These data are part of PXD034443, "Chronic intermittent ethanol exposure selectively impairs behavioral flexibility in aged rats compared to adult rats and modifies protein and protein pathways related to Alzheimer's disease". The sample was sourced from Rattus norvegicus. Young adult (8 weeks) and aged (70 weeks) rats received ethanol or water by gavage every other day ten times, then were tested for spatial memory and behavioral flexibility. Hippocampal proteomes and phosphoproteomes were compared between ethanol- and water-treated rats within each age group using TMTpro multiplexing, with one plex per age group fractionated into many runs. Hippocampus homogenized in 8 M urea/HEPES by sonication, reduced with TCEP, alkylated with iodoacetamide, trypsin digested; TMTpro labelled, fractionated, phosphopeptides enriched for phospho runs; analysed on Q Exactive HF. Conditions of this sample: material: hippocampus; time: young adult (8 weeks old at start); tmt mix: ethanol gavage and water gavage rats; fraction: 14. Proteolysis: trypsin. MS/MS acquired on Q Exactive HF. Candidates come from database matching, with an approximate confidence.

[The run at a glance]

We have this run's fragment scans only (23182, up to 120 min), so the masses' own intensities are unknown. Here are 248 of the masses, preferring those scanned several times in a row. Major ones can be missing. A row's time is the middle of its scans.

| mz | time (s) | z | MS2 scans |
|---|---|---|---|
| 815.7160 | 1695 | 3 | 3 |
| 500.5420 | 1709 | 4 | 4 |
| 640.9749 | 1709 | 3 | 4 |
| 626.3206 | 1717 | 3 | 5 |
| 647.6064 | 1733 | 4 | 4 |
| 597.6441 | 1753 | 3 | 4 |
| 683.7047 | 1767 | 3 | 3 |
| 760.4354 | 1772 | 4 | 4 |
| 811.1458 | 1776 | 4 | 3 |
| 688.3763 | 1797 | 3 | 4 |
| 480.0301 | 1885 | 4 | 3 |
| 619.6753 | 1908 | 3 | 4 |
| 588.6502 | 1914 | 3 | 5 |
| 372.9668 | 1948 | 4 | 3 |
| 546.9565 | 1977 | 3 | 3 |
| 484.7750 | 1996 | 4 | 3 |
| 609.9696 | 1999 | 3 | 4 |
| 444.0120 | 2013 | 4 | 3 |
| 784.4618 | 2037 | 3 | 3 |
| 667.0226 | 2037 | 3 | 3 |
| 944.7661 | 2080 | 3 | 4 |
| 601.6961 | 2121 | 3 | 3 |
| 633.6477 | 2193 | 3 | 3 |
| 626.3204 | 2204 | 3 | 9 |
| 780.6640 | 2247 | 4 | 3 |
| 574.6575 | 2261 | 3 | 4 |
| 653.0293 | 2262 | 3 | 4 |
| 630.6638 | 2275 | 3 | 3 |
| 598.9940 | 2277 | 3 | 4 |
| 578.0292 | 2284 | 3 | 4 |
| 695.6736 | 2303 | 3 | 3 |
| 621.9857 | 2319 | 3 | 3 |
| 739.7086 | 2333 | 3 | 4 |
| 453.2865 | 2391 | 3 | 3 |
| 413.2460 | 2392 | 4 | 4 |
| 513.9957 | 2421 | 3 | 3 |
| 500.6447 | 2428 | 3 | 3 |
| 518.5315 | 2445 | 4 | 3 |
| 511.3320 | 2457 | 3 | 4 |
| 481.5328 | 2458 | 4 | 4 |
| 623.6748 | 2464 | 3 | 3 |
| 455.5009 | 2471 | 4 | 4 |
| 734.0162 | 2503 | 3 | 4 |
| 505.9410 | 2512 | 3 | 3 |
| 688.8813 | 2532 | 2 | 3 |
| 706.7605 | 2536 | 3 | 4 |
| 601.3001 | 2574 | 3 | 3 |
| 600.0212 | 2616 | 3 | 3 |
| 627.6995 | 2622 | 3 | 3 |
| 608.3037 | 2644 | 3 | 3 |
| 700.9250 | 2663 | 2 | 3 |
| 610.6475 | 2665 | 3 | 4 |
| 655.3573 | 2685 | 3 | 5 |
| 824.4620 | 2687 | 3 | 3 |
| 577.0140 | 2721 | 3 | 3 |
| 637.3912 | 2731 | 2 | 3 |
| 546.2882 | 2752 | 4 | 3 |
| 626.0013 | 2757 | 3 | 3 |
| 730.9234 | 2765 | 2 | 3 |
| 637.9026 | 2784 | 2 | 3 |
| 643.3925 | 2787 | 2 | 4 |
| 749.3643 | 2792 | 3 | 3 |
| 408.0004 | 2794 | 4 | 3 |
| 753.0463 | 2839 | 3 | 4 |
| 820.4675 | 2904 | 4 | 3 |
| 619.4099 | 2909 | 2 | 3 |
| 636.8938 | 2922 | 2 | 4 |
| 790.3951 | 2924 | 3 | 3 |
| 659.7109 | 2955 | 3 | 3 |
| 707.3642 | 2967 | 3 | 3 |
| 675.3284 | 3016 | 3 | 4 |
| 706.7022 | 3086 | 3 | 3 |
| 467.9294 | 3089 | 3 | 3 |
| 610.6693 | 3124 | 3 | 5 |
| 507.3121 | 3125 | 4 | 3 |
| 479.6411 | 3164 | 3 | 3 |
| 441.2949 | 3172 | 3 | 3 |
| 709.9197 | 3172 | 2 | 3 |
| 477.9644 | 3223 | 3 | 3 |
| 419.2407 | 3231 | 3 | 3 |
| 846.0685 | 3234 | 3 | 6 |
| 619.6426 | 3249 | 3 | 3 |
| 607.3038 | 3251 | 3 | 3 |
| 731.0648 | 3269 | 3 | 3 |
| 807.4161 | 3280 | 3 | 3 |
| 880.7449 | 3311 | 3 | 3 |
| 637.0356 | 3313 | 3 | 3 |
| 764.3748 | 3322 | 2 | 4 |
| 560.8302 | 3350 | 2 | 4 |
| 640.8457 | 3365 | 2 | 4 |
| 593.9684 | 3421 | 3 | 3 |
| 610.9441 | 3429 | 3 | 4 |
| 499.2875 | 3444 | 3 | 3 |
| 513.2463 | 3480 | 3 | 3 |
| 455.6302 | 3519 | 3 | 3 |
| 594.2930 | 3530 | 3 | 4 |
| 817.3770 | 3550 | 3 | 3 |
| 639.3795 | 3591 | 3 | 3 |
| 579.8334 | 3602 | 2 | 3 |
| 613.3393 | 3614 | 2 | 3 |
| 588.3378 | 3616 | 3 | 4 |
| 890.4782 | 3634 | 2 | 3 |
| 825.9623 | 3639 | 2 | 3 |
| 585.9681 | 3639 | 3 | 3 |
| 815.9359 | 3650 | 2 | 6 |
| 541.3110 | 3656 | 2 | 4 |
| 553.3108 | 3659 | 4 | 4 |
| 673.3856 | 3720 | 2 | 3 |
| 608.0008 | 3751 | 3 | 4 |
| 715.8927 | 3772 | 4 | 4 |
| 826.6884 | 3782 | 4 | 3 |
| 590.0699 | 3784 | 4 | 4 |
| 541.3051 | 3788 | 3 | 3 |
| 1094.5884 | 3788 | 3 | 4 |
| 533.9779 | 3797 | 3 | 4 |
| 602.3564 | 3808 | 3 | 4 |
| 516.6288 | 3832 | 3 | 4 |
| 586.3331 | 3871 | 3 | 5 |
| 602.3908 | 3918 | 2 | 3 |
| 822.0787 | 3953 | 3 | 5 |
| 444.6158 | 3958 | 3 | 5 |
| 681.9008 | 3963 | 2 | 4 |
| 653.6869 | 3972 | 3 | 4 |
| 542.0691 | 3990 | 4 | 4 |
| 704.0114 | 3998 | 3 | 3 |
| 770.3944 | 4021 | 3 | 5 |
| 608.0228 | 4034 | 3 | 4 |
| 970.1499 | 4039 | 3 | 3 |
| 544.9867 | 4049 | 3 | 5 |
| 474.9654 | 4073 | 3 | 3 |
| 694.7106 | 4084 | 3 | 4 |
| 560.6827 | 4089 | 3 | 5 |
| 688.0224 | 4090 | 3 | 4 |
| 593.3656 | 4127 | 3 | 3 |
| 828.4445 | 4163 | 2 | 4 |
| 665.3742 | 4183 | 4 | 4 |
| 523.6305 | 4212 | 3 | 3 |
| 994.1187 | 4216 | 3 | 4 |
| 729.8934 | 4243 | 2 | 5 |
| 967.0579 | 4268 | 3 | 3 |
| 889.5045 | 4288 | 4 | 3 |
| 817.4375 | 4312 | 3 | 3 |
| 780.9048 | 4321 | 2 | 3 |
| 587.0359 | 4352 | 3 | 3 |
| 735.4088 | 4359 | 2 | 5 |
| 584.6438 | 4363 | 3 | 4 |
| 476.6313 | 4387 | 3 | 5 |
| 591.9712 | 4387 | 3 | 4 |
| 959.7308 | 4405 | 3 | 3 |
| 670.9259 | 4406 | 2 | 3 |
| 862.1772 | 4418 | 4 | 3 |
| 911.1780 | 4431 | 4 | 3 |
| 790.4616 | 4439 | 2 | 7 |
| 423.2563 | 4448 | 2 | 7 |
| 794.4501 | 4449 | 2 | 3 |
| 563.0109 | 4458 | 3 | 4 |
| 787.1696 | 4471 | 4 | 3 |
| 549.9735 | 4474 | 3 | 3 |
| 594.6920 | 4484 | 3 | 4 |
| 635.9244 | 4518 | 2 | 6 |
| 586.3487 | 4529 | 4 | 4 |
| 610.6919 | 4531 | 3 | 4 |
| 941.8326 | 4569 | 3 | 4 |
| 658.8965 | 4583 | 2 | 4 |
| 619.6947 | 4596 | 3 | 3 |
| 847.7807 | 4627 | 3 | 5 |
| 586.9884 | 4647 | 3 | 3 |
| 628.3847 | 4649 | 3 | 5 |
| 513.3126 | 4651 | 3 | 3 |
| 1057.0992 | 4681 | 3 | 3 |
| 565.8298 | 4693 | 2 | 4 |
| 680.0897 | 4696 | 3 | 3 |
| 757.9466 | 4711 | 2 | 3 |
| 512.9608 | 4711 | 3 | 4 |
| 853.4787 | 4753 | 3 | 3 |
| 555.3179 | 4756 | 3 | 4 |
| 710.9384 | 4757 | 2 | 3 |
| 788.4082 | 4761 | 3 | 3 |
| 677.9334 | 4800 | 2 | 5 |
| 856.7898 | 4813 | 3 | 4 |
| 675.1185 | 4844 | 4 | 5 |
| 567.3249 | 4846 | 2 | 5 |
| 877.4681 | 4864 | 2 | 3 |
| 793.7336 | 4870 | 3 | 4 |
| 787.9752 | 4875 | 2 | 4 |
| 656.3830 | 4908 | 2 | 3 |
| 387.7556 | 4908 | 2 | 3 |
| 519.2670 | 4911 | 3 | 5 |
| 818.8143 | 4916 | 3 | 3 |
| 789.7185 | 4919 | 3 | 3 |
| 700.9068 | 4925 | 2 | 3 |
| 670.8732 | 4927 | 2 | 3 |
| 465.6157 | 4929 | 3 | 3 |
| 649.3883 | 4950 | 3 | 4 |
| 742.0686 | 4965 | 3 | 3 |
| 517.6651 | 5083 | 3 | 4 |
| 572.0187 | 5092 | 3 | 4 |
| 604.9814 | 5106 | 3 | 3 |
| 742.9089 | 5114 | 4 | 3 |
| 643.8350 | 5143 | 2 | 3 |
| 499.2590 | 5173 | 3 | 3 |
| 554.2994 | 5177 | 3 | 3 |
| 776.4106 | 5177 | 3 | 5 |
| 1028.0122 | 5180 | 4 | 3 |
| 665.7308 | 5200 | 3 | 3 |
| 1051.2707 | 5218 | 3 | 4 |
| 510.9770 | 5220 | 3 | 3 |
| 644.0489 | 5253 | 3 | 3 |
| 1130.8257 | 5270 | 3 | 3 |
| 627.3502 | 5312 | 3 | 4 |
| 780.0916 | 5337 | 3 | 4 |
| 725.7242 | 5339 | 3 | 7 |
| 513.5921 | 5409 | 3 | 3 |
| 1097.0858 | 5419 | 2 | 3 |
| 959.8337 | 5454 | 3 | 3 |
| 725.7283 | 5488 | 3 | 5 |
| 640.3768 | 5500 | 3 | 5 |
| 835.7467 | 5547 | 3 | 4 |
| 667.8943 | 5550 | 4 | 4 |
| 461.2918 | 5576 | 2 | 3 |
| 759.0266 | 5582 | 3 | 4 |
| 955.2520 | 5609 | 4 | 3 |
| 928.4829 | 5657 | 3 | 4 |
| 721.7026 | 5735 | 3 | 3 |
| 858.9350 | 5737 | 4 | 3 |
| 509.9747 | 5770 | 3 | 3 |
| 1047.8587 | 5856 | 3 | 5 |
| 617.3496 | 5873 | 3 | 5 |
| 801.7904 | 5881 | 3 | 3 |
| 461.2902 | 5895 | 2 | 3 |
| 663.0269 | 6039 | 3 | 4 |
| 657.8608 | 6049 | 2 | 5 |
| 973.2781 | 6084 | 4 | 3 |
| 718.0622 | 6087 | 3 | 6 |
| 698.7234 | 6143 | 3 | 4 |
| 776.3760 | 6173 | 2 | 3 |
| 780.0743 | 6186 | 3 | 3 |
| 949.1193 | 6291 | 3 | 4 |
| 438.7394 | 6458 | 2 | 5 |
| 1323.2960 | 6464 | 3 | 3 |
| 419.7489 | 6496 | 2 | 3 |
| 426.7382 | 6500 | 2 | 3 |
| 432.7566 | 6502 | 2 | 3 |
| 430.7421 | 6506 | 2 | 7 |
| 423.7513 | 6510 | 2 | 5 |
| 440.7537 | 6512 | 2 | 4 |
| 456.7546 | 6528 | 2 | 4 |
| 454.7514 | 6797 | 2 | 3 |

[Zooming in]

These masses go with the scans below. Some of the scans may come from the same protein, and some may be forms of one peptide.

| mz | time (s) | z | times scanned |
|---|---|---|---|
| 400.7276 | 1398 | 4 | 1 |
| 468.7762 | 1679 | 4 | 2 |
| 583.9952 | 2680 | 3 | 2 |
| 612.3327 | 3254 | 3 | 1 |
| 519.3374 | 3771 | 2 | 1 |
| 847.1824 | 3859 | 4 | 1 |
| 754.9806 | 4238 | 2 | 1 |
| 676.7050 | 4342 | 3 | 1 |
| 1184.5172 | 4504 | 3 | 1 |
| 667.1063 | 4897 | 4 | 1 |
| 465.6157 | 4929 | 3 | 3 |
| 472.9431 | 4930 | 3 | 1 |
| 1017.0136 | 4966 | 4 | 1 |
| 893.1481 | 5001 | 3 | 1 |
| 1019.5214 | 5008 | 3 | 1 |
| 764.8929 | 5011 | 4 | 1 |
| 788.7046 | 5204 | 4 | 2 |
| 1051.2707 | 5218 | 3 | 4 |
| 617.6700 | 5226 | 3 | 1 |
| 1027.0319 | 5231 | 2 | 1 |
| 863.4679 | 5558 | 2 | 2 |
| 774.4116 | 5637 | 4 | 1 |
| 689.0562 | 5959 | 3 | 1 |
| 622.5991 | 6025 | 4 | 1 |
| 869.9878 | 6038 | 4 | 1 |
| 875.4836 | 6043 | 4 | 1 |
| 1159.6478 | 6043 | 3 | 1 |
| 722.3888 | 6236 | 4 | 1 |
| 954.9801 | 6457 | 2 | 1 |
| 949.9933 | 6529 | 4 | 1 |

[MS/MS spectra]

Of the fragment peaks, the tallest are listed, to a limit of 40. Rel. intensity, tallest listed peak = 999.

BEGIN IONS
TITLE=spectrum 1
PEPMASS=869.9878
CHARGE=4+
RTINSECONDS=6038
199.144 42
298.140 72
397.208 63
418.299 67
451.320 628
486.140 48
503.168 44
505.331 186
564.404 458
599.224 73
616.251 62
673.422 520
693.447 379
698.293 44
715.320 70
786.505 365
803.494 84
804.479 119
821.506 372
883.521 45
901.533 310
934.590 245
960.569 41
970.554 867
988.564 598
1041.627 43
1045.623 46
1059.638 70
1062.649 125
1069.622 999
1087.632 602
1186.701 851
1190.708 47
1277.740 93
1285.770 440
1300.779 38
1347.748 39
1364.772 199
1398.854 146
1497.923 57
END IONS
Putative peptide: [TMTpro]-LSPALDSVVVIVC[Carbamidomethyl]GGNNISSQQLQELK[TMTpro], 99%
Matched peaks:
- b8-H2O, 1069.622
- b7-H2O, 970.554
- b9, 1186.701
- y1, 451.320
- b8, 1087.632
- b7, 988.564
- b4, 673.422
- y2, 564.404
- b10, 1285.770
- y3, 693.447
- y4, 821.506
- b5, 786.505
- b6, 901.533
- y5, 934.590
- y9, 1364.772
- b2, 505.331
- b11, 1398.854
- y6, 1062.649
- y4-NH3, 804.479
- y8, 1277.740
- y4-H2O, 803.494
- a8, 1059.638
- b1, 418.299
- internal PALD, 397.208
- b12, 1497.923
- y7, 1190.708
- y6-NH3, 1045.623
- b6-H2O, 883.521
- internal VV, 199.144
- a7, 960.569
- y9-NH3, 1347.748

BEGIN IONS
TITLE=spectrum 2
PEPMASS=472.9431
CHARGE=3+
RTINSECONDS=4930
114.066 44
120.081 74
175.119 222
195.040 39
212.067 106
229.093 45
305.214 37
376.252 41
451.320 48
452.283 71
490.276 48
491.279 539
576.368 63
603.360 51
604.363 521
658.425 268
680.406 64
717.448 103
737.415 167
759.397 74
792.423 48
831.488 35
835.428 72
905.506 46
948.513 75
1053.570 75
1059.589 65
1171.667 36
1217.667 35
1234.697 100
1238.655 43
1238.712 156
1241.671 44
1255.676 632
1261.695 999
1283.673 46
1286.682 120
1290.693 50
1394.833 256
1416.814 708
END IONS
Putative peptide: [TMTpro]-FLGDVVLTAR with a sodium ion in place of a proton (+21.982 Da); the site is not settled, 40%
Matched peaks:
- precursor, 1416.814
- y6, 658.425
- y1, 175.119
- y9-NH3, 948.513
- b4, 759.397
- immonium F, 120.081
- y8-NH3, 835.428
- b1, 452.283
- whole tag, 305.214
- b8, 1171.667

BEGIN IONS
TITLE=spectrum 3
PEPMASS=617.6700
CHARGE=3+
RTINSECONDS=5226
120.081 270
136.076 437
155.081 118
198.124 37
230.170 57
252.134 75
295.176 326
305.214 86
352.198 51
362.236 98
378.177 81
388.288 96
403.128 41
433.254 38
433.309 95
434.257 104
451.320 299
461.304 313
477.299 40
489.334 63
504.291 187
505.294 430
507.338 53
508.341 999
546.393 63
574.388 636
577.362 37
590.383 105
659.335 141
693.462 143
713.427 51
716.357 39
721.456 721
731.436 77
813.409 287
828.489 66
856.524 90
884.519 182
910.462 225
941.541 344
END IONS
Putative peptide: [TMTpro]-GVLFYGPPGC[Trioxidation]GK[TMTpro], 90%
Matched peaks:
- y2, 508.341
- b4, 721.456
- b3, 574.388
- immonium Y, 136.076
- b6, 941.541
- b2, 461.304
- y1, 451.320
- y5, 813.409
- immonium F, 120.081
- y6, 910.462
- b5, 884.519
- a4, 693.462
- y3, 659.335
- internal GP, 155.081
- b1, 362.236
- a2, 433.309
- a5, 856.524
- whole tag, 305.214
- internal GPP, 252.134
- a3, 546.393
- internal PPGC[Trioxidation], 403.128
- y4, 716.357

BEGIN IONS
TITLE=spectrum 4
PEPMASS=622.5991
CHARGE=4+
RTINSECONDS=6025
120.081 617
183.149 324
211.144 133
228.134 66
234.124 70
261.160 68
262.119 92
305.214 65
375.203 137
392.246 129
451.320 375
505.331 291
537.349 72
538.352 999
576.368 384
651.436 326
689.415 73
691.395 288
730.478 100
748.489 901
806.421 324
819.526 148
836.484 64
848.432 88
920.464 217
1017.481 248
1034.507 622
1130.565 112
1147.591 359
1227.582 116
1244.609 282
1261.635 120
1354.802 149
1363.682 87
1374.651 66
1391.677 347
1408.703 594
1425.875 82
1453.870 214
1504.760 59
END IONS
Putative peptide: [TMTpro]-SLADDNNLNFLFAPLSK[TMTpro], 99%
Matched peaks:
- y2, 538.352
- y4, 748.489
- b7, 1034.507
- immonium F, 120.081
- b10, 1408.703
- b3, 576.368
- y1, 451.320
- b8, 1147.591
- b10-NH3, 1391.677
- y3, 651.436
- internal PL-CO, 183.149
- b5, 806.421
- b2, 505.331
- b4, 691.395
- b9-NH3, 1244.609
- b7-NH3, 1017.481
- b6, 920.464
- y10, 1453.870
- y5, 819.526
- internal LNF, 375.203
- internal PL, 211.144
- b1, 392.246
- b9, 1261.635
- b8-NH3, 1130.565
- y4-H2O, 730.478
- internal NF, 262.119
- internal NF-CO, 234.124
- internal FL, 261.160
- internal NL, 228.134
- whole tag, 305.214
- b11-NH3, 1504.760

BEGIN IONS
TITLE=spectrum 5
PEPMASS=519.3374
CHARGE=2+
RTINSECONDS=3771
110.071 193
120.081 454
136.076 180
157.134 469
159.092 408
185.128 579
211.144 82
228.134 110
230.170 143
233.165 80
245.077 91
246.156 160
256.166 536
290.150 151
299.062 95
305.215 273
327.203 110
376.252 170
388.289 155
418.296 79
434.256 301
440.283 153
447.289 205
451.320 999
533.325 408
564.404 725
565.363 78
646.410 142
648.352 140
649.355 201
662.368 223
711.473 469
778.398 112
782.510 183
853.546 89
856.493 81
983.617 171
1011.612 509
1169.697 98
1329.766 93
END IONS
Putative peptide: ALAAFLK[TMTpro], 98%
Matched peaks:
- y1, 451.320
- y2, 564.404
- b2, 185.128
- b3, 256.166
- y3, 711.473
- a2, 157.134
- immonium F, 120.081
- whole tag, 305.215
- y4, 782.510
- internal AAF, 290.150
- b4, 327.203
- y5, 853.546

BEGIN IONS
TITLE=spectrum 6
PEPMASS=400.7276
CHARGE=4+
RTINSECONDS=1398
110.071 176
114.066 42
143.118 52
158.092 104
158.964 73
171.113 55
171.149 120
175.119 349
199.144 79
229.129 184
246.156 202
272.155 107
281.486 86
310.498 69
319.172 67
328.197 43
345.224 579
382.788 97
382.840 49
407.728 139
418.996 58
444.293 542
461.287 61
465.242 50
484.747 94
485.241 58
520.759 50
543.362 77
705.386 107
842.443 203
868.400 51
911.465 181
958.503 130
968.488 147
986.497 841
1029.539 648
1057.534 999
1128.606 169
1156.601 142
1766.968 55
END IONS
Putative peptide: [TMTpro]-RDEHSGAVVVAR, 99%
Matched peaks:
- b7, 1057.534
- b6, 986.497
- a7, 1029.539
- y3, 345.224
- y4, 444.293
- y1, 175.119
- b4, 842.443
- y2, 246.156
- y2-NH3, 229.129
- b5-H2O, 911.465
- immonium H, 110.071
- a8, 1128.606
- b6-H2O, 968.488
- b8, 1156.601
- a6, 958.503
- internal VV-CO, 171.149
- b3, 705.386
- y1-NH3, 158.092
- b6-H2O++, 484.747
- b4+++, 281.486
- internal VV, 199.144
- y5, 543.362
- b5+++, 310.498
- b6-NH3++, 485.241
- internal AV, 171.113
- internal AV-CO, 143.118
- b7-NH3++, 520.759
- b5++, 465.242
- y3-NH3, 328.197

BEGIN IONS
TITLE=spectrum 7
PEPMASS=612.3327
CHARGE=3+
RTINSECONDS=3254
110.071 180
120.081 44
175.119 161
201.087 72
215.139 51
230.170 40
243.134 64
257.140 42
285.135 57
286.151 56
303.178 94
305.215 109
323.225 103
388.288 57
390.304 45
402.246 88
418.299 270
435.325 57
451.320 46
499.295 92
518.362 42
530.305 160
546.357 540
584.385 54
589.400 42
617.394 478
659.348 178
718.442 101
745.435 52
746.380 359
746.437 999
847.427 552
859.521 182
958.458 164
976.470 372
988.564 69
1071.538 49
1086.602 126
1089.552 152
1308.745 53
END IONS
Putative peptide: [TMTpro]-LQAELETSEQVQR, 99%
Matched peaks:
- b4, 746.437
- y7, 847.427
- b2, 546.357
- b3, 617.394
- y8, 976.470
- y6, 746.380
- b1, 418.299
- b5, 859.521
- y5, 659.348
- y8-H2O, 958.458
- y1, 175.119
- y4, 530.305
- y9, 1089.552
- whole tag, 305.215
- a4, 718.442
- y2, 303.178
- y3, 402.246
- internal AE, 201.087
- b6, 988.564
- internal EL, 243.134
- y2-NH3, 286.151
- internal EL-CO, 215.139
- y9-H2O, 1071.538
- a1, 390.304
- a3, 589.400
- a2, 518.362
- y4-NH3++, 257.140

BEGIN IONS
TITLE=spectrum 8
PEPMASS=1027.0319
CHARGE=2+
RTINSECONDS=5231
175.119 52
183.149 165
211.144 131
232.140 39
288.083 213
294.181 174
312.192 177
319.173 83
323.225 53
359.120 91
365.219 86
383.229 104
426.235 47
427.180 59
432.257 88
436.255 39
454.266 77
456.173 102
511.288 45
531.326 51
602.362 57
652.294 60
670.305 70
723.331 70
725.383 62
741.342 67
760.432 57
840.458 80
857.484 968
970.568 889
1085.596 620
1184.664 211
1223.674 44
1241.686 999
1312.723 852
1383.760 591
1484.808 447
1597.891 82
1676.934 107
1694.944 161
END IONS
Putative peptide: DGDAPLTAAGVDLPGTAVLSGR, 99%
Matched peaks:
- y13, 1241.686
- y9, 857.484
- y10, 970.568
- y14, 1312.723
- y11, 1085.596
- y15, 1383.760
- y16, 1484.808
- b3, 288.083
- y12, 1184.664
- internal PLT, 312.192
- internal PLT-H2O, 294.181
- internal PL-CO, 183.149
- y18, 1694.944
- internal PL, 211.144
- y18-H2O, 1676.934
- internal APLT, 383.229
- b5, 456.173
- b4, 359.120
- y4, 432.257
- y3, 319.173
- y17, 1597.891
- y9-NH3, 840.458
- internal PLTAA, 454.266
- b8-H2O, 723.331
- b7, 670.305
- b8, 741.342
- b7-H2O, 652.294
- y6, 602.362
- y8, 760.432
- y1, 175.119
- y5, 531.326
- internal PGTAV, 426.235
- internal PLTAAG, 511.288
- y13-H2O, 1223.674
- y2, 232.140

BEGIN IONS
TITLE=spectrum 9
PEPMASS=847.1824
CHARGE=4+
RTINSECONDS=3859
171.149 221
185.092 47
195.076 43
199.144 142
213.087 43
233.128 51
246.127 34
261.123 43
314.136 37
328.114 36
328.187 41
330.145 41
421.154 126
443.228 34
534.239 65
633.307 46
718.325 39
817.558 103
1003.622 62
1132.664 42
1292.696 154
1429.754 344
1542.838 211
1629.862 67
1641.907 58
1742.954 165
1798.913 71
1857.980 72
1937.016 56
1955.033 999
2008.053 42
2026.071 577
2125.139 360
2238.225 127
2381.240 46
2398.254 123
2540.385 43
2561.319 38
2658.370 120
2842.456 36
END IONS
Putative peptide: VVETDPSPYC[Carbamidomethyl]IVAPDTVIHC[Carbamidomethyl]EGEPIK[TMTpro]R, 99%
Matched peaks:
- y14, 1955.033
- y15, 2026.071
- y16, 2125.139
- y9, 1429.754
- a2, 171.149
- y10, 1542.838
- y12, 1742.954
- y8, 1292.696
- b2, 199.144
- y17, 2238.225
- internal PYC[Carbamidomethyl], 421.154
- y18, 2398.254
- y20, 2658.370
- y4, 817.558
- y13, 1857.980
- internal PYC[Carbamidomethyl]I, 534.239
- y6, 1003.622
- y11, 1641.907
- y14-H2O, 1937.016
- internal PY-CO, 233.128
- internal PS, 185.092
- y18-NH3, 2381.240
- internal PYC[Carbamidomethyl]IV, 633.307
- internal PY, 261.123
- internal DP, 213.087
- y15-H2O, 2008.053
- y7, 1132.664
- b3, 328.187
- internal PSPYC[Carbamidomethyl]I, 718.325
- y19, 2561.319
- internal TDP, 314.136
- y22, 2842.456

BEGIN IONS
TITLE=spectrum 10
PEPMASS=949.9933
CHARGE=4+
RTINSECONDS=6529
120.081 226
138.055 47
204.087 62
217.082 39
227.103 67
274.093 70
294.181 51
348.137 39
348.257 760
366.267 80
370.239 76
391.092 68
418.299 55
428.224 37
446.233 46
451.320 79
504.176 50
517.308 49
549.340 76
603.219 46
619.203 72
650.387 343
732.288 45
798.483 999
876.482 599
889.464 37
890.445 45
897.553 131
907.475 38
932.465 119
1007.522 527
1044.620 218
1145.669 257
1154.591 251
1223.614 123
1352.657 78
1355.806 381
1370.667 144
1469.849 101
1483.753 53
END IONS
Putative peptide: [TMTpro]-LMTPEMFSEILC[Carbamidomethyl]DDLDLNPLTFVPAIASAIR, 99%
Matched peaks:
- y8, 798.483
- b5, 876.482
- b6, 1007.522
- y13, 1355.806
- b3, 650.387
- y11, 1145.669
- b7, 1154.591
- immonium F, 120.081
- y10, 1044.620
- b9, 1370.667
- y9, 897.553
- b8-H2O, 1223.614
- y14, 1469.849
- b9-H2O, 1352.657
- b2, 549.340
- internal C[Carbamidomethyl]DD, 391.092
- internal PE, 227.103
- b1, 418.299
- b10, 1483.753
- internal LC[Carbamidomethyl]DD, 504.176
- y5, 517.308
- internal SE, 217.082

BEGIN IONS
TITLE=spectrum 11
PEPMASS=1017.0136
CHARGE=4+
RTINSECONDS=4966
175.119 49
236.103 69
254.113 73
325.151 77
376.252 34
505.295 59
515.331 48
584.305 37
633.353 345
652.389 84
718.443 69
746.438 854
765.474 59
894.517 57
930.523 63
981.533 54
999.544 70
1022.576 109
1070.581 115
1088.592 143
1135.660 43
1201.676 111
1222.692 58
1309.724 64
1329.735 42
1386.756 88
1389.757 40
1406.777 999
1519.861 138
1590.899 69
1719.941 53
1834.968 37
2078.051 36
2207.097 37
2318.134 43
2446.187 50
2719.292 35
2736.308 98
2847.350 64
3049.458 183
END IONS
Putative peptide: [TMTpro]-AEQLPSSALQGSEQQEDQDEALPSSIQELHQLVR, 99%
Matched peaks:
- y12, 1406.777
- b4, 746.438
- b3, 633.353
- b8, 1088.592
- y13, 1519.861
- b8-H2O, 1070.581
- b9, 1201.676
- y8, 1022.576
- y24, 2736.308
- b11, 1386.756
- y5, 652.389
- b7-H2O, 999.544
- y14, 1590.899
- a4, 718.443
- y25-NH3, 2847.350
- y11, 1309.724
- b6, 930.523
- y6, 765.474
- b2, 505.295
- y10, 1222.692
- y7, 894.517
- y15, 1719.941
- y21-NH3, 2446.187
- y1, 175.119
- y4, 515.331
- y20-NH3, 2318.134
- y9, 1135.660
- b10, 1329.735
- y12-NH3, 1389.757
- internal PSSALQ, 584.305
- y16, 1834.968
- y19, 2207.097
- y18, 2078.051
- y24-NH3, 2719.292
- b1, 376.252

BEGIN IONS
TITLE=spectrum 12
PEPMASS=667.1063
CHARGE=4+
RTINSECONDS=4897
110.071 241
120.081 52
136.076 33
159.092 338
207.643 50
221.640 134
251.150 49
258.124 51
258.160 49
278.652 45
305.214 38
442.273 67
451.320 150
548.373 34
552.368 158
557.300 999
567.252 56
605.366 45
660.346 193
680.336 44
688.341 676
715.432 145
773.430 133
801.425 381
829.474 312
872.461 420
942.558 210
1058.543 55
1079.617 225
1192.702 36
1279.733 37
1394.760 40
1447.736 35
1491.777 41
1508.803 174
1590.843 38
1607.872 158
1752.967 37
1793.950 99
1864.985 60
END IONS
Putative peptide: [TMTpro]-HDMLAWVNDSLHLNYTK[TMTpro], 99%
Matched peaks:
- b2, 557.300
- b3, 688.341
- b5, 872.461
- b4, 801.425
- immonium W, 159.092
- y4, 829.474
- immonium H, 110.071
- y6, 1079.617
- y5, 942.558
- a3, 660.346
- y10, 1508.803
- y2, 552.368
- y11, 1607.872
- y1, 451.320
- y3, 715.432
- b1++, 221.640
- a4, 773.430
- y12, 1793.950
- b1, 442.273
- y13, 1864.985
- b6, 1058.543
- internal AW, 258.124
- internal LH, 251.150
- y10-NH3, 1491.777
- y9, 1394.760
- whole tag, 305.214
- y11-NH3, 1590.843
- y8, 1279.733
- y7, 1192.702
- immonium Y, 136.076

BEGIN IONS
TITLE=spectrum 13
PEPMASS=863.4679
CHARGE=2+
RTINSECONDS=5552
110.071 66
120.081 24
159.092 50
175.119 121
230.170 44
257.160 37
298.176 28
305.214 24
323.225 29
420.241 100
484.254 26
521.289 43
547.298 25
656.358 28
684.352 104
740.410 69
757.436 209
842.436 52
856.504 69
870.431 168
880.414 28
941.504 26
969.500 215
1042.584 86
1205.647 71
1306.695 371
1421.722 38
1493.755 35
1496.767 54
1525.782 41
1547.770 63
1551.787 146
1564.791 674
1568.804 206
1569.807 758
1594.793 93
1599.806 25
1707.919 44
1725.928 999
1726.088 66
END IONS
Putative peptide: [TMTpro]-DTYWVPISWVR, 99%
Matched peaks:
- precursor, 1725.928
- y10, 1306.695
- b5, 969.500
- y6, 757.436
- b4, 870.431
- y1, 175.119
- b3, 684.352
- b1, 420.241
- y8, 1042.584
- y9, 1205.647
- y6-NH3, 740.410
- y7, 856.504
- a4, 842.436
- immonium W, 159.092
- b2, 521.289
- y2-NH3, 257.160
- a3, 656.358
- internal PIS, 298.176
- a5, 941.504
- internal PISW, 484.254
- y4, 547.298
- whole tag, 305.214

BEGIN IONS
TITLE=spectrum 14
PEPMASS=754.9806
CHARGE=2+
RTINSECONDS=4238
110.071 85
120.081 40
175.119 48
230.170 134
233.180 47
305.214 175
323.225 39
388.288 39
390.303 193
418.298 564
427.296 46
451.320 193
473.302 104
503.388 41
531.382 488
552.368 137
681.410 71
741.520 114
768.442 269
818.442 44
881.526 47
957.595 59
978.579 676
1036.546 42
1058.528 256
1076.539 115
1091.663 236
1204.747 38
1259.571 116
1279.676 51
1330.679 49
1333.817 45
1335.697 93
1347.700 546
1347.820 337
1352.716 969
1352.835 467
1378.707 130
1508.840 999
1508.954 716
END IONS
Putative peptide: [TMTpro]-ILPISETK[TMTpro], 99%
Matched peaks:
- precursor, 1508.954
- y6, 978.579
- b1, 418.298
- b2, 531.382
- y4, 768.442
- y7, 1091.663
- a1, 390.303
- y1, 451.320
- whole tag, 305.214
- y2, 552.368
- b4, 741.520
- y3, 681.410
- b6, 957.595
- y5, 881.526
- a2, 503.388

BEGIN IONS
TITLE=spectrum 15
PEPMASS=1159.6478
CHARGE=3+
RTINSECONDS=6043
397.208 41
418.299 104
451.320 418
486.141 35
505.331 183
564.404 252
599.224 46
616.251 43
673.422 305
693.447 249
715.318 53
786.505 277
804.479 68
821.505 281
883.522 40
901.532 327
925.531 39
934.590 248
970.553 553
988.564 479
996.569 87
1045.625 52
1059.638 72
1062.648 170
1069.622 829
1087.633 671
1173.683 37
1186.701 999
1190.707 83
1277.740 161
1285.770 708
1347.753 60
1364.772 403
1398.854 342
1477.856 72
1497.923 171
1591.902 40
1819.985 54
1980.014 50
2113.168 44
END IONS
The same neutral mass as scan 1, in a different charge state and at about the same time. Shared peaks include scan 1's y2, y3, y4, y5, y6, y7, y8 and y9.
Putative peptide: [TMTpro]-LSPALDSVVVIVC[Carbamidomethyl]GGNNISSQQLQELK[TMTpro], 99%
Matched peaks:
- b9, 1186.701
- b8-H2O, 1069.622
- b10, 1285.770
- b8, 1087.633
- b7-H2O, 970.553
- b7, 988.564
- y1, 451.320
- y9, 1364.772
- b11, 1398.854
- b6, 901.532
- b4, 673.422
- y4, 821.505
- b5, 786.505
- y2, 564.404
- y3, 693.447
- y5, 934.590
- b2, 505.331
- b12, 1497.923
- y6, 1062.648
- y8, 1277.740
- b1, 418.299
- y7, 1190.707
- a8, 1059.638
- y10, 1477.856
- y4-NH3, 804.479
- y9-NH3, 1347.753
- y14, 1819.985
- y6-NH3, 1045.625
- y15, 1980.014
- b18, 2113.168
- internal PALD, 397.208
- y11, 1591.902
- b6-H2O, 883.522
- y7-NH3, 1173.683

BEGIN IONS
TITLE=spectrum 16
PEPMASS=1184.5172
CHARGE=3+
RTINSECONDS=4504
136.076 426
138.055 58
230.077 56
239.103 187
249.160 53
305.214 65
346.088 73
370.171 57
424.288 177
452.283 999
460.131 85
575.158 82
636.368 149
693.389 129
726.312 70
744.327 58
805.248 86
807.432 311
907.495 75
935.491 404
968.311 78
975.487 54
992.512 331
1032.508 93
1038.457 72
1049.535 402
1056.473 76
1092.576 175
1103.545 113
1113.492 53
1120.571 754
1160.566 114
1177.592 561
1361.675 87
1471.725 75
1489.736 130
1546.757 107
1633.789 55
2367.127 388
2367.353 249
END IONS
Putative peptide: [TMTpro]-FPSGNQGGAGPSQGSGGGTGGNVYTEDNDDDLYG, 90%
Matched peaks:
- b1, 452.283
- b9, 1120.571
- b10, 1177.592
- immonium Y, 136.076
- b6, 935.491
- b8, 1049.535
- b7, 992.512
- b5, 807.432
- y2, 239.103
- a1, 424.288
- a9, 1092.576
- b3, 636.368
- b13, 1489.736
- b4, 693.389
- b10-NH3, 1160.566
- b9-NH3, 1103.545
- b14, 1546.757
- b8-NH3, 1032.508
- b12, 1361.675
- internal DNDD, 460.131
- a6, 907.495
- b13-H2O, 1471.725
- internal DDD, 346.088
- whole tag, 305.214
- internal GPSQ, 370.171
- internal DN, 230.077
- b15, 1633.789
- b7-NH3, 975.487

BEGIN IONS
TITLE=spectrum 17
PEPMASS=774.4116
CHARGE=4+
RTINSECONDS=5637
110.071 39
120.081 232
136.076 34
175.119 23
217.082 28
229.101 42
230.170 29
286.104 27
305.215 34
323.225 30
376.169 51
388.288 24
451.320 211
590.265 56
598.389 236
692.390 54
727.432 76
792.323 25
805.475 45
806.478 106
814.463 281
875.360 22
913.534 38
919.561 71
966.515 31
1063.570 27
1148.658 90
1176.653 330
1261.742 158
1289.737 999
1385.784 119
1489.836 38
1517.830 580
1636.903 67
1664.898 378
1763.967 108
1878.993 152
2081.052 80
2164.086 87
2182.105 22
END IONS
Putative peptide: [TMTpro]-RFPTC[Carbamidomethyl]PLIPMFVDSDTVSEFK[TMTpro], 99%
Matched peaks:
- b8, 1289.737
- b10, 1517.830
- b11, 1664.898
- b7, 1176.653
- y4, 814.463
- y2, 598.389
- immonium F, 120.081
- y1, 451.320
- a8, 1261.742
- b13, 1878.993
- b12, 1763.967
- b4, 806.478
- a7, 1148.658
- b16-H2O, 2164.086
- b15, 2081.052
- y3, 727.432
- a11, 1636.903
- internal PMFVD, 590.265
- internal PMF, 376.169
- internal PM, 229.101
- y5, 913.534
- a10, 1489.836
- whole tag, 305.215
- b5, 966.515
- internal DT, 217.082
- b6, 1063.570
- b16, 2182.105

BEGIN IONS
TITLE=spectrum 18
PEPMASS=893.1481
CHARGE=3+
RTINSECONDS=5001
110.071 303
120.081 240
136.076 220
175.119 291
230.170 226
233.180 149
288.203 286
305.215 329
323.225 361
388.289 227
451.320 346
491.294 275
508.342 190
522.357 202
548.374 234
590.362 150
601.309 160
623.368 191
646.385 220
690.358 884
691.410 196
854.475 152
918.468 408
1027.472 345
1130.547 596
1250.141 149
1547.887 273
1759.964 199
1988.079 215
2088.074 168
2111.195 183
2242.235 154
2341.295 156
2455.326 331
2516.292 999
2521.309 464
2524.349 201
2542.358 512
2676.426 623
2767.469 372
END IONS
Putative peptide: [TMTpro]-WVTYFNK[TMTpro]PDIDAW[Oxidation]ELR, 70%
Matched peaks:
- y5, 690.358
- y9, 1130.547
- y7, 918.468
- whole tag, 305.215
- y1, 175.119
- y2, 288.203
- b1, 491.294
- b7, 1547.887
- immonium F, 120.081
- immonium Y, 136.076
- b11, 1988.079
- b9, 1759.964
- b3, 691.410
- y14, 2088.074
- y4-H2O, 601.309
- b4, 854.475
- b2, 590.362

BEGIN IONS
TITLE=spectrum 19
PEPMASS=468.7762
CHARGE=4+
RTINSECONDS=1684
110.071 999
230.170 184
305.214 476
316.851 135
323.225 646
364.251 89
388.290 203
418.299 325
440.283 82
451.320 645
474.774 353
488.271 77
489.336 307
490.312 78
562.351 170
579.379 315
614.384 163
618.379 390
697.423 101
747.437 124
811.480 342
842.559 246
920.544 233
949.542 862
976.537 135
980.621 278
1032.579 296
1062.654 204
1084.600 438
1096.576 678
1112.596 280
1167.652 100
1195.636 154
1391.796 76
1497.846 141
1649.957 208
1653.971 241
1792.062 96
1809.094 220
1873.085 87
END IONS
Putative peptide: unknown

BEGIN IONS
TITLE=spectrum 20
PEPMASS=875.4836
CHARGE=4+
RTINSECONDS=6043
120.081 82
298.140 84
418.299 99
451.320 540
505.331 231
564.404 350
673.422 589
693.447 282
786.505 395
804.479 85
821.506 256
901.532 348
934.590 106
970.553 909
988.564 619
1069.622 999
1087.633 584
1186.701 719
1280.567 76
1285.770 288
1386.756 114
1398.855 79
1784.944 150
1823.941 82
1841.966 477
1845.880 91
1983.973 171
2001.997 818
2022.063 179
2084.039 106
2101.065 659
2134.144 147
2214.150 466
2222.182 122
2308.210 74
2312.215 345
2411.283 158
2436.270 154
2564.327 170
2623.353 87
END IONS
Putative peptide: no peptide assigned

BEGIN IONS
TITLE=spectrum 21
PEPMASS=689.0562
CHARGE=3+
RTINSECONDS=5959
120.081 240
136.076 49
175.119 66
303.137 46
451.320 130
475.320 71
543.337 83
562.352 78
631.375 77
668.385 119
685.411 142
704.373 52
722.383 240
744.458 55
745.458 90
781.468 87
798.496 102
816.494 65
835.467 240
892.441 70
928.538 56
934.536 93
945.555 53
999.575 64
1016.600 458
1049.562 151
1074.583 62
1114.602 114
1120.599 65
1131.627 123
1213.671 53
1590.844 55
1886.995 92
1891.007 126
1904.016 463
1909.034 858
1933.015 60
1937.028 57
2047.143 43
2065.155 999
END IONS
Putative peptide: [TMTpro]-GISC[Carbamidomethyl]LVDAFLGISRPR, 99%
Matched peaks:
- precursor, 2065.155
- y9, 1016.600
- b4, 722.383
- immonium F, 120.081
- b5, 835.467
- b7, 1049.562
- y6, 685.411
- y10, 1131.627
- y6-NH3, 668.385
- y10-NH3, 1114.602
- y7, 798.496
- b6, 934.536
- y7-NH3, 781.468
- b3, 562.352
- b2, 475.320
- y1, 175.119
- b8, 1120.599
- y9-NH3, 999.575
- y8-NH3, 928.538
- y14, 1590.844
- y8, 945.555
- y11-NH3, 1213.671
- b4-H2O, 704.373

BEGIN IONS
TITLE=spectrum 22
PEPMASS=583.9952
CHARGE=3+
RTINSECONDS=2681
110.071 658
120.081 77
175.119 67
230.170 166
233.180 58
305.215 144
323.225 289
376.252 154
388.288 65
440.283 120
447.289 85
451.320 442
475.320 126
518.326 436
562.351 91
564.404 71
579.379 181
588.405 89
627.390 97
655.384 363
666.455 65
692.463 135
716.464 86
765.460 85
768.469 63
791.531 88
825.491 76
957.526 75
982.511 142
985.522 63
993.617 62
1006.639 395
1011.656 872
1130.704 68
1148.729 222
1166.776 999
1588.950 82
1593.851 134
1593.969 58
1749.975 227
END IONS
Putative peptide: [TMTpro]-AAAHLGC[Carbamidomethyl]WQK[TMTpro], 99%
Matched peaks:
- immonium H, 110.071
- y1, 451.320
- b3, 518.326
- b4, 655.384
- precursor, 1749.975
- y2, 579.379
- b1, 376.252
- whole tag, 305.215
- y5, 982.511
- a4, 627.390
- y2-NH3, 562.351
- b2, 447.289
- y3, 765.460
- b6, 825.491
- a7, 957.526
- b7, 985.522
- b5, 768.469

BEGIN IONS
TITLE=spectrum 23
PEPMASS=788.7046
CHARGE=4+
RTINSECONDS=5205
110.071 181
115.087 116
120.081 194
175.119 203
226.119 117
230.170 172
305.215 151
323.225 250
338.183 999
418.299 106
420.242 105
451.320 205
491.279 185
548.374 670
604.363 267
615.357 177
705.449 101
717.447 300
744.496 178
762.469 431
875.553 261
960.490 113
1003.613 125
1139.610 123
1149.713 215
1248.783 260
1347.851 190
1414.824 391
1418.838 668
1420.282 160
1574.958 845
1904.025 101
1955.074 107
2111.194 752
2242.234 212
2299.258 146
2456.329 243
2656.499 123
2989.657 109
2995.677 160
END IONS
Putative peptide: [TMTpro]-DK[TMTpro]PVTVVQSIGTEVIGTLRPDYR, 90%
Matched peaks:
- y2, 338.183
- b6, 1248.783
- b5, 1149.713
- y1, 175.119
- b7, 1347.851
- whole tag, 305.215
- y8-NH3, 960.490
- b1, 420.242
- y17, 1904.025

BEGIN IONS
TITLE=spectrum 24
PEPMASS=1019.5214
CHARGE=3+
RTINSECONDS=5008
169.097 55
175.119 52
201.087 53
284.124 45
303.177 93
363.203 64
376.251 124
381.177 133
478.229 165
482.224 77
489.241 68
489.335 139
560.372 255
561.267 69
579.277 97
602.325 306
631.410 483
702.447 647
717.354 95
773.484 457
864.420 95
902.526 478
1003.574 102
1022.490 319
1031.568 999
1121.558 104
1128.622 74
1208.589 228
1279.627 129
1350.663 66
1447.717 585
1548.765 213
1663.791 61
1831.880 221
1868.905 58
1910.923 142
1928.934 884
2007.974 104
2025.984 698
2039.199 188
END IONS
Putative peptide: [TMTpro]-ALAAAAEEPPPADTPAASVSAFDLGEQR, 99%
Matched peaks:
- b8, 1031.568
- y19, 1928.934
- y20, 2025.984
- b5, 702.447
- y14, 1447.717
- b4, 631.410
- b7, 902.526
- b6, 773.484
- y9, 1022.490
- y5, 602.325
- b3, 560.372
- y11, 1208.589
- y18, 1831.880
- y15, 1548.765
- internal PPPAD, 478.229
- y19-H2O, 1910.923
- b2, 489.335
- internal PPAD, 381.177
- y12, 1279.627
- b1, 376.251
- y10, 1121.558
- y20-H2O, 2007.974
- a8, 1003.574
- internal PPPADT, 579.277
- y7, 864.420
- y6, 717.354
- y2, 303.177
- internal PPADT, 482.224
- b9, 1128.622
- y4, 489.241
- y13, 1350.663
- internal PPPA, 363.203
- y16, 1663.791
- internal PA, 169.097
- internal AE, 201.087
- y1, 175.119
- internal PAD, 284.124

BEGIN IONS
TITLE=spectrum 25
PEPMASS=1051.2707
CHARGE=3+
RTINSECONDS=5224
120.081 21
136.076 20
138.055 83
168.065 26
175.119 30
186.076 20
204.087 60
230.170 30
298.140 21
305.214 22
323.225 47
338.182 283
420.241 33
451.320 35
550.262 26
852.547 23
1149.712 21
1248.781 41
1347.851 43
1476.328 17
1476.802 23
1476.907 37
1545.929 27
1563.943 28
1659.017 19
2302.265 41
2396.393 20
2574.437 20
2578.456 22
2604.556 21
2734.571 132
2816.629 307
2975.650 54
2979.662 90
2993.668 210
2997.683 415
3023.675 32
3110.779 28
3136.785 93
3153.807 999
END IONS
The same neutral mass as scan 23, at another charge and at about the same time. Recurring here: scan 23's b1, b5, b6, b7, y1 and y2.
Putative peptide: [TMTpro]-DK[TMTpro]PVTVVQSIGTEVIGTLRPDYR, 90%
Matched peaks:
- y2, 338.182
- b7, 1347.851
- b6, 1248.781
- b1, 420.241
- y1, 175.119
- y4, 550.262
- b2, 852.547
- whole tag, 305.214
- b5, 1149.712
- immonium Y, 136.076

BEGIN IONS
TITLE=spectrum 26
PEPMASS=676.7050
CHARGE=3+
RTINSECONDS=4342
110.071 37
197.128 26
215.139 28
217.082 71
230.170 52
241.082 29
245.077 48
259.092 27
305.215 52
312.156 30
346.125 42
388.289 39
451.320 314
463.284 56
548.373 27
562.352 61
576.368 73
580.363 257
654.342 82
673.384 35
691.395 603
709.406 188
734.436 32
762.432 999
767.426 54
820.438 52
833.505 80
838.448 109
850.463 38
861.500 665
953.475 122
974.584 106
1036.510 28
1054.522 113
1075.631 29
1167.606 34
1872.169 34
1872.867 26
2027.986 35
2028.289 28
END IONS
Putative peptide: [TMTpro]-GTLDAVLTDEEEK[TMTpro], 99%
Matched peaks:
- b5, 762.432
- b6, 861.500
- b4, 691.395
- y1, 451.320
- y2, 580.363
- y3, 709.406
- y5, 953.475
- y6, 1054.522
- y4, 838.448
- b7, 974.584
- a6, 833.505
- b3, 576.368
- internal TD, 217.082
- y2-H2O, 562.352
- b2, 463.284
- y4-H2O, 820.438
- whole tag, 305.215
- internal DE, 245.077
- internal TDE, 346.125
- b4-H2O, 673.384
- y7, 1167.606
- a5, 734.436
- internal EE-H2O, 241.082
- b8, 1075.631
- internal TL, 215.139
- y6-H2O, 1036.510
- internal EE, 259.092
- a3, 548.373
- internal TL-H2O, 197.128

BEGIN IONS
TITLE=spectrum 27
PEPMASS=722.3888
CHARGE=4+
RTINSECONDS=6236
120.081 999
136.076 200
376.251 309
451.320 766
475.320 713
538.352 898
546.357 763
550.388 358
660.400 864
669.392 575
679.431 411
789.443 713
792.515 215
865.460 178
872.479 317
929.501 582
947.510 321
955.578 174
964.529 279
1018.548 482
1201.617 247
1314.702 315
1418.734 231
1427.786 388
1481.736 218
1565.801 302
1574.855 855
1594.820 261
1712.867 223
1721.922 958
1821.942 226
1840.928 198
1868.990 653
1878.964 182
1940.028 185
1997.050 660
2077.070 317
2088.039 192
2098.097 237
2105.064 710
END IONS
Putative peptide: unidentified

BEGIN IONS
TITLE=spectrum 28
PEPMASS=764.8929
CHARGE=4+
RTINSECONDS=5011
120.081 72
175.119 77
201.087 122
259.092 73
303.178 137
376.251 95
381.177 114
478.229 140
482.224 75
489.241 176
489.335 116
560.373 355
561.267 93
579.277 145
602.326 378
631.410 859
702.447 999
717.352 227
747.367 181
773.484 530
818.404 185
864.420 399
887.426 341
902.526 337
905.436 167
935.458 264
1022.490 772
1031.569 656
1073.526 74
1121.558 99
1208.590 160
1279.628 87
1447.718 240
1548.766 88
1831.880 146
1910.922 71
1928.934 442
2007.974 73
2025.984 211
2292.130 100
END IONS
The same neutral mass as scan 24, at another charge and at about the same time. The peaks in common include that scan's y10, y11, y12, y14, y15, y18, y19 and y20.
Putative peptide: [TMTpro]-ALAAAAEEPPPADTPAASVSAFDLGEQR, 99%
Matched peaks:
- b5, 702.447
- b4, 631.410
- y9, 1022.490
- b8, 1031.569
- b6, 773.484
- y19, 1928.934
- y7, 864.420
- y5, 602.326
- b3, 560.373
- b7, 902.526
- y8, 935.458
- y14, 1447.718
- y6, 717.352
- y20, 2025.984
- y4, 489.241
- y11, 1208.590
- y18, 1831.880
- internal PPPADT, 579.277
- internal PPPAD, 478.229
- y2, 303.178
- internal AE, 201.087
- b2, 489.335
- internal PPAD, 381.177
- y10, 1121.558
- b1, 376.251
- y15, 1548.766
- y12, 1279.628
- y1, 175.119
- internal PPADT, 482.224
- y20-H2O, 2007.974
- internal EE, 259.092
- immonium F, 120.081
- y19-H2O, 1910.922

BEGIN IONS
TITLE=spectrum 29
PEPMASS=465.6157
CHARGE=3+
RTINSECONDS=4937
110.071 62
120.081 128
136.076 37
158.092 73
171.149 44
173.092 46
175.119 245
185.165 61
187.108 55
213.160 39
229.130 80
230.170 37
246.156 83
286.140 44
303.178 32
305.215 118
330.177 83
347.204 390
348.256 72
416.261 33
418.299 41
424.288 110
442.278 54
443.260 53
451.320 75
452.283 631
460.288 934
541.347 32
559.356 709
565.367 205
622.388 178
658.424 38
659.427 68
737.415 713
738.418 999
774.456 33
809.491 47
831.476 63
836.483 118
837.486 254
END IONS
Putative peptide: [TMTpro]-FLGDVVLTAR, 99%
Matched peaks:
- y4, 460.288
- b4, 737.415
- y5, 559.356
- b1, 452.283
- y3, 347.204
- y1, 175.119
- b2, 565.367
- b3, 622.388
- immonium F, 120.081
- b5, 836.483
- whole tag, 305.215
- a1, 424.288
- y3-NH3, 330.177
- y2, 246.156
- y2-NH3, 229.130
- y1-NH3, 158.092
- internal VL-CO, 185.165
- y4-H2O, 442.278
- y4-NH3, 443.260
- internal TA, 173.092
- internal LGD, 286.140
- internal VL, 213.160
- y6, 658.424
- y5-H2O, 541.347

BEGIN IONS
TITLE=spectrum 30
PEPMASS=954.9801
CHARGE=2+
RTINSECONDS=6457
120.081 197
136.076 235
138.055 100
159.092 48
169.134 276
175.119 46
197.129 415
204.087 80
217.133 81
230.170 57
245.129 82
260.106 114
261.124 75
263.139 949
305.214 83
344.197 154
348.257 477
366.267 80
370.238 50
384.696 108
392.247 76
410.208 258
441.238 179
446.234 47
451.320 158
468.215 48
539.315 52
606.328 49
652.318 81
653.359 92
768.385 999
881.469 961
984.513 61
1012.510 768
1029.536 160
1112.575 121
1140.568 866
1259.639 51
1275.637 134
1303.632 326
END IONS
Putative peptide: [TMTpro]-SFNDLMQYPVFPF, 99%
Matched peaks:
- b4, 768.385
- b5, 881.469
- y2, 263.139
- b7, 1140.568
- b6, 1012.510
- internal PV, 197.129
- b8, 1303.632
- internal PV-CO, 169.134
- y3, 410.208
- immonium Y, 136.076
- immonium F, 120.081
- internal PVF, 344.197
- a8, 1275.637
- a7, 1112.575
- internal MQ, 260.106
- b3, 653.359
- whole tag, 305.214
- y2-H2O, 245.129
- b1, 392.247
- internal YP, 261.124
- a6, 984.513
- b2, 539.315
- y5, 606.328

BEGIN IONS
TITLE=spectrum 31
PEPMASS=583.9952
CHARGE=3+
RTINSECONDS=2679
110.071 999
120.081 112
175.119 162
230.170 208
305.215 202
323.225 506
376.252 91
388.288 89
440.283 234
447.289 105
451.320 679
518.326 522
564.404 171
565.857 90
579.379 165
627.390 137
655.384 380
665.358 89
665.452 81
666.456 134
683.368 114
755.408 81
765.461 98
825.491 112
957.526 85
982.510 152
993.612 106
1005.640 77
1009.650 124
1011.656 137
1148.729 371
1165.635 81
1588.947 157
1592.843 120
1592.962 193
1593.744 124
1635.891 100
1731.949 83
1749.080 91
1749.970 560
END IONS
Same precursor as scan 22 and at about the same time. Shared peaks include scan 22's b2, b3, b4, b6, y1, y2, y3 and y5.
Putative peptide: [TMTpro]-AAAHLGC[Carbamidomethyl]WQK[TMTpro], 99%
Matched peaks:
- immonium H, 110.071
- y1, 451.320
- precursor, 1749.970
- b3, 518.326
- b4, 655.384
- whole tag, 305.215
- y2, 579.379
- y5, 982.510
- a4, 627.390
- b6, 825.491
- b2, 447.289
- y3, 765.461
- b1, 376.252

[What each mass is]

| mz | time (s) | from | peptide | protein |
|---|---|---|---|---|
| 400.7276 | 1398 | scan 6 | [TMTpro]-RDEHSGAVVVAR | Mpp3 |
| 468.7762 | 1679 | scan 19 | unknown | - |
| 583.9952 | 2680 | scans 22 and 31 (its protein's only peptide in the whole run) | [TMTpro]-AAAHLGC[Carbamidomethyl]WQK[TMTpro] | Tmem39b (rests on one peptide) |
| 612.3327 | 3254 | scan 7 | [TMTpro]-LQAELETSEQVQR | Rabep2 |
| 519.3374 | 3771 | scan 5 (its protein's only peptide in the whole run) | ALAAFLK[TMTpro] | Rps19 (rests on one peptide) |
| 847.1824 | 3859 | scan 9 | VVETDPSPYC[Carbamidomethyl]IVAPDTVIHC[Carbamidomethyl]EGEPIK[TMTpro]R | Vcp |
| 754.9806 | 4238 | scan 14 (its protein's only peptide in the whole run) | [TMTpro]-ILPISETK[TMTpro] | Son (rests on one peptide) |
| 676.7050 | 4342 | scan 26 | [TMTpro]-GTLDAVLTDEEEK[TMTpro] | Mettl13 |
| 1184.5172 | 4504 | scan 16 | [TMTpro]-FPSGNQGGAGPSQGSGGGTGGNVYTEDNDDDLYG | Vcp |
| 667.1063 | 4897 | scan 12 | [TMTpro]-HDMLAWVNDSLHLNYTK[TMTpro] | Mapre3 |
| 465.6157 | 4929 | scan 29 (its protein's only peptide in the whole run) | [TMTpro]-FLGDVVLTAR | Cbr1 (rests on one peptide) |
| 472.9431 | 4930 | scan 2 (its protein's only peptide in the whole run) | [TMTpro]-FLGDVVLTAR + a sodium ion in place of a proton (+21.982 Da) (site open) (only a guess) | Cbr1, if the peptide is right (rests on one peptide) |
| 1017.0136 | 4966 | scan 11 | [TMTpro]-AEQLPSSALQGSEQQEDQDEALPSSIQELHQLVR | Rabep2 |
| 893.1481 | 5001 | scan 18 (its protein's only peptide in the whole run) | [TMTpro]-WVTYFNK[TMTpro]PDIDAW[Oxidation]ELR (uncertain) | Cox5a, if the peptide is right (rests on one peptide) |
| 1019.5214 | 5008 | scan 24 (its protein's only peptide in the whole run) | [TMTpro]-ALAAAAEEPPPADTPAASVSAFDLGEQR | Cenpv (rests on one peptide) |
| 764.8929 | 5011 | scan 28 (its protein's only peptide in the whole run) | [TMTpro]-ALAAAAEEPPPADTPAASVSAFDLGEQR | Cenpv (rests on one peptide) |
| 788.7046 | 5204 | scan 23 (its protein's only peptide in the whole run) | [TMTpro]-DK[TMTpro]PVTVVQSIGTEVIGTLRPDYR | Hepacam (rests on one peptide) |
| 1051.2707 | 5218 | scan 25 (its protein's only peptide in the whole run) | [TMTpro]-DK[TMTpro]PVTVVQSIGTEVIGTLRPDYR | Hepacam (rests on one peptide) |
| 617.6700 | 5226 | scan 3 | [TMTpro]-GVLFYGPPGC[Trioxidation]GK[TMTpro] | Vcp |
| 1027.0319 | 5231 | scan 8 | DGDAPLTAAGVDLPGTAVLSGR | Slc12a2 |
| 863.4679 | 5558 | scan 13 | [TMTpro]-DTYWVPISWVR | Mpp3 |
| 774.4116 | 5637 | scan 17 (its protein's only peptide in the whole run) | [TMTpro]-RFPTC[Carbamidomethyl]PLIPMFVDSDTVSEFK[TMTpro] | Sec14l1 (rests on one peptide) |
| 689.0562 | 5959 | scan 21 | [TMTpro]-GISC[Carbamidomethyl]LVDAFLGISRPR | Ralgapb |
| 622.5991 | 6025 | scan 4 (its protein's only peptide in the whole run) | [TMTpro]-SLADDNNLNFLFAPLSK[TMTpro] | Ccnyl1 (rests on one peptide) |
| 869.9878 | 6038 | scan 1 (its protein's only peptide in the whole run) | [TMTpro]-LSPALDSVVVIVC[Carbamidomethyl]GGNNISSQQLQELK[TMTpro] | Sdsl (rests on one peptide) |
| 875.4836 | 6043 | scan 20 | unknown | - |
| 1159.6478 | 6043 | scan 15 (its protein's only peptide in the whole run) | [TMTpro]-LSPALDSVVVIVC[Carbamidomethyl]GGNNISSQQLQELK[TMTpro] | Sdsl (rests on one peptide) |
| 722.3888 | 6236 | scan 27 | unknown | - |
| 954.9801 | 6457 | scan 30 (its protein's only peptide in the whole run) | [TMTpro]-SFNDLMQYPVFPF | Lyst (rests on one peptide) |
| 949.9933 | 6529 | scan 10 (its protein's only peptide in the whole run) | [TMTpro]-LMTPEMFSEILC[Carbamidomethyl]DDLDLNPLTFVPAIASAIR | Smarcb1 (rests on one peptide) |

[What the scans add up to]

- Scans 3, 9 and 16: 3 peptides of Transitional endoplasmic reticulum ATPase (Vcp, P46462). These scans cover residues 165-191, 513-524 and 773-806 of its 806 residues.
- Scans 6 and 13: 2 peptides of MAGUK p55 subfamily member 3 (Mpp3, O88954). These scans cover residues 153-164 and 575-585 of its 585 residues.
- Scans 7 and 11: 2 peptides of Rab GTPase-binding effector protein 2 (Rabep2, Q62835). These scans cover residues 374-407 and 499-511 of its 554 residues.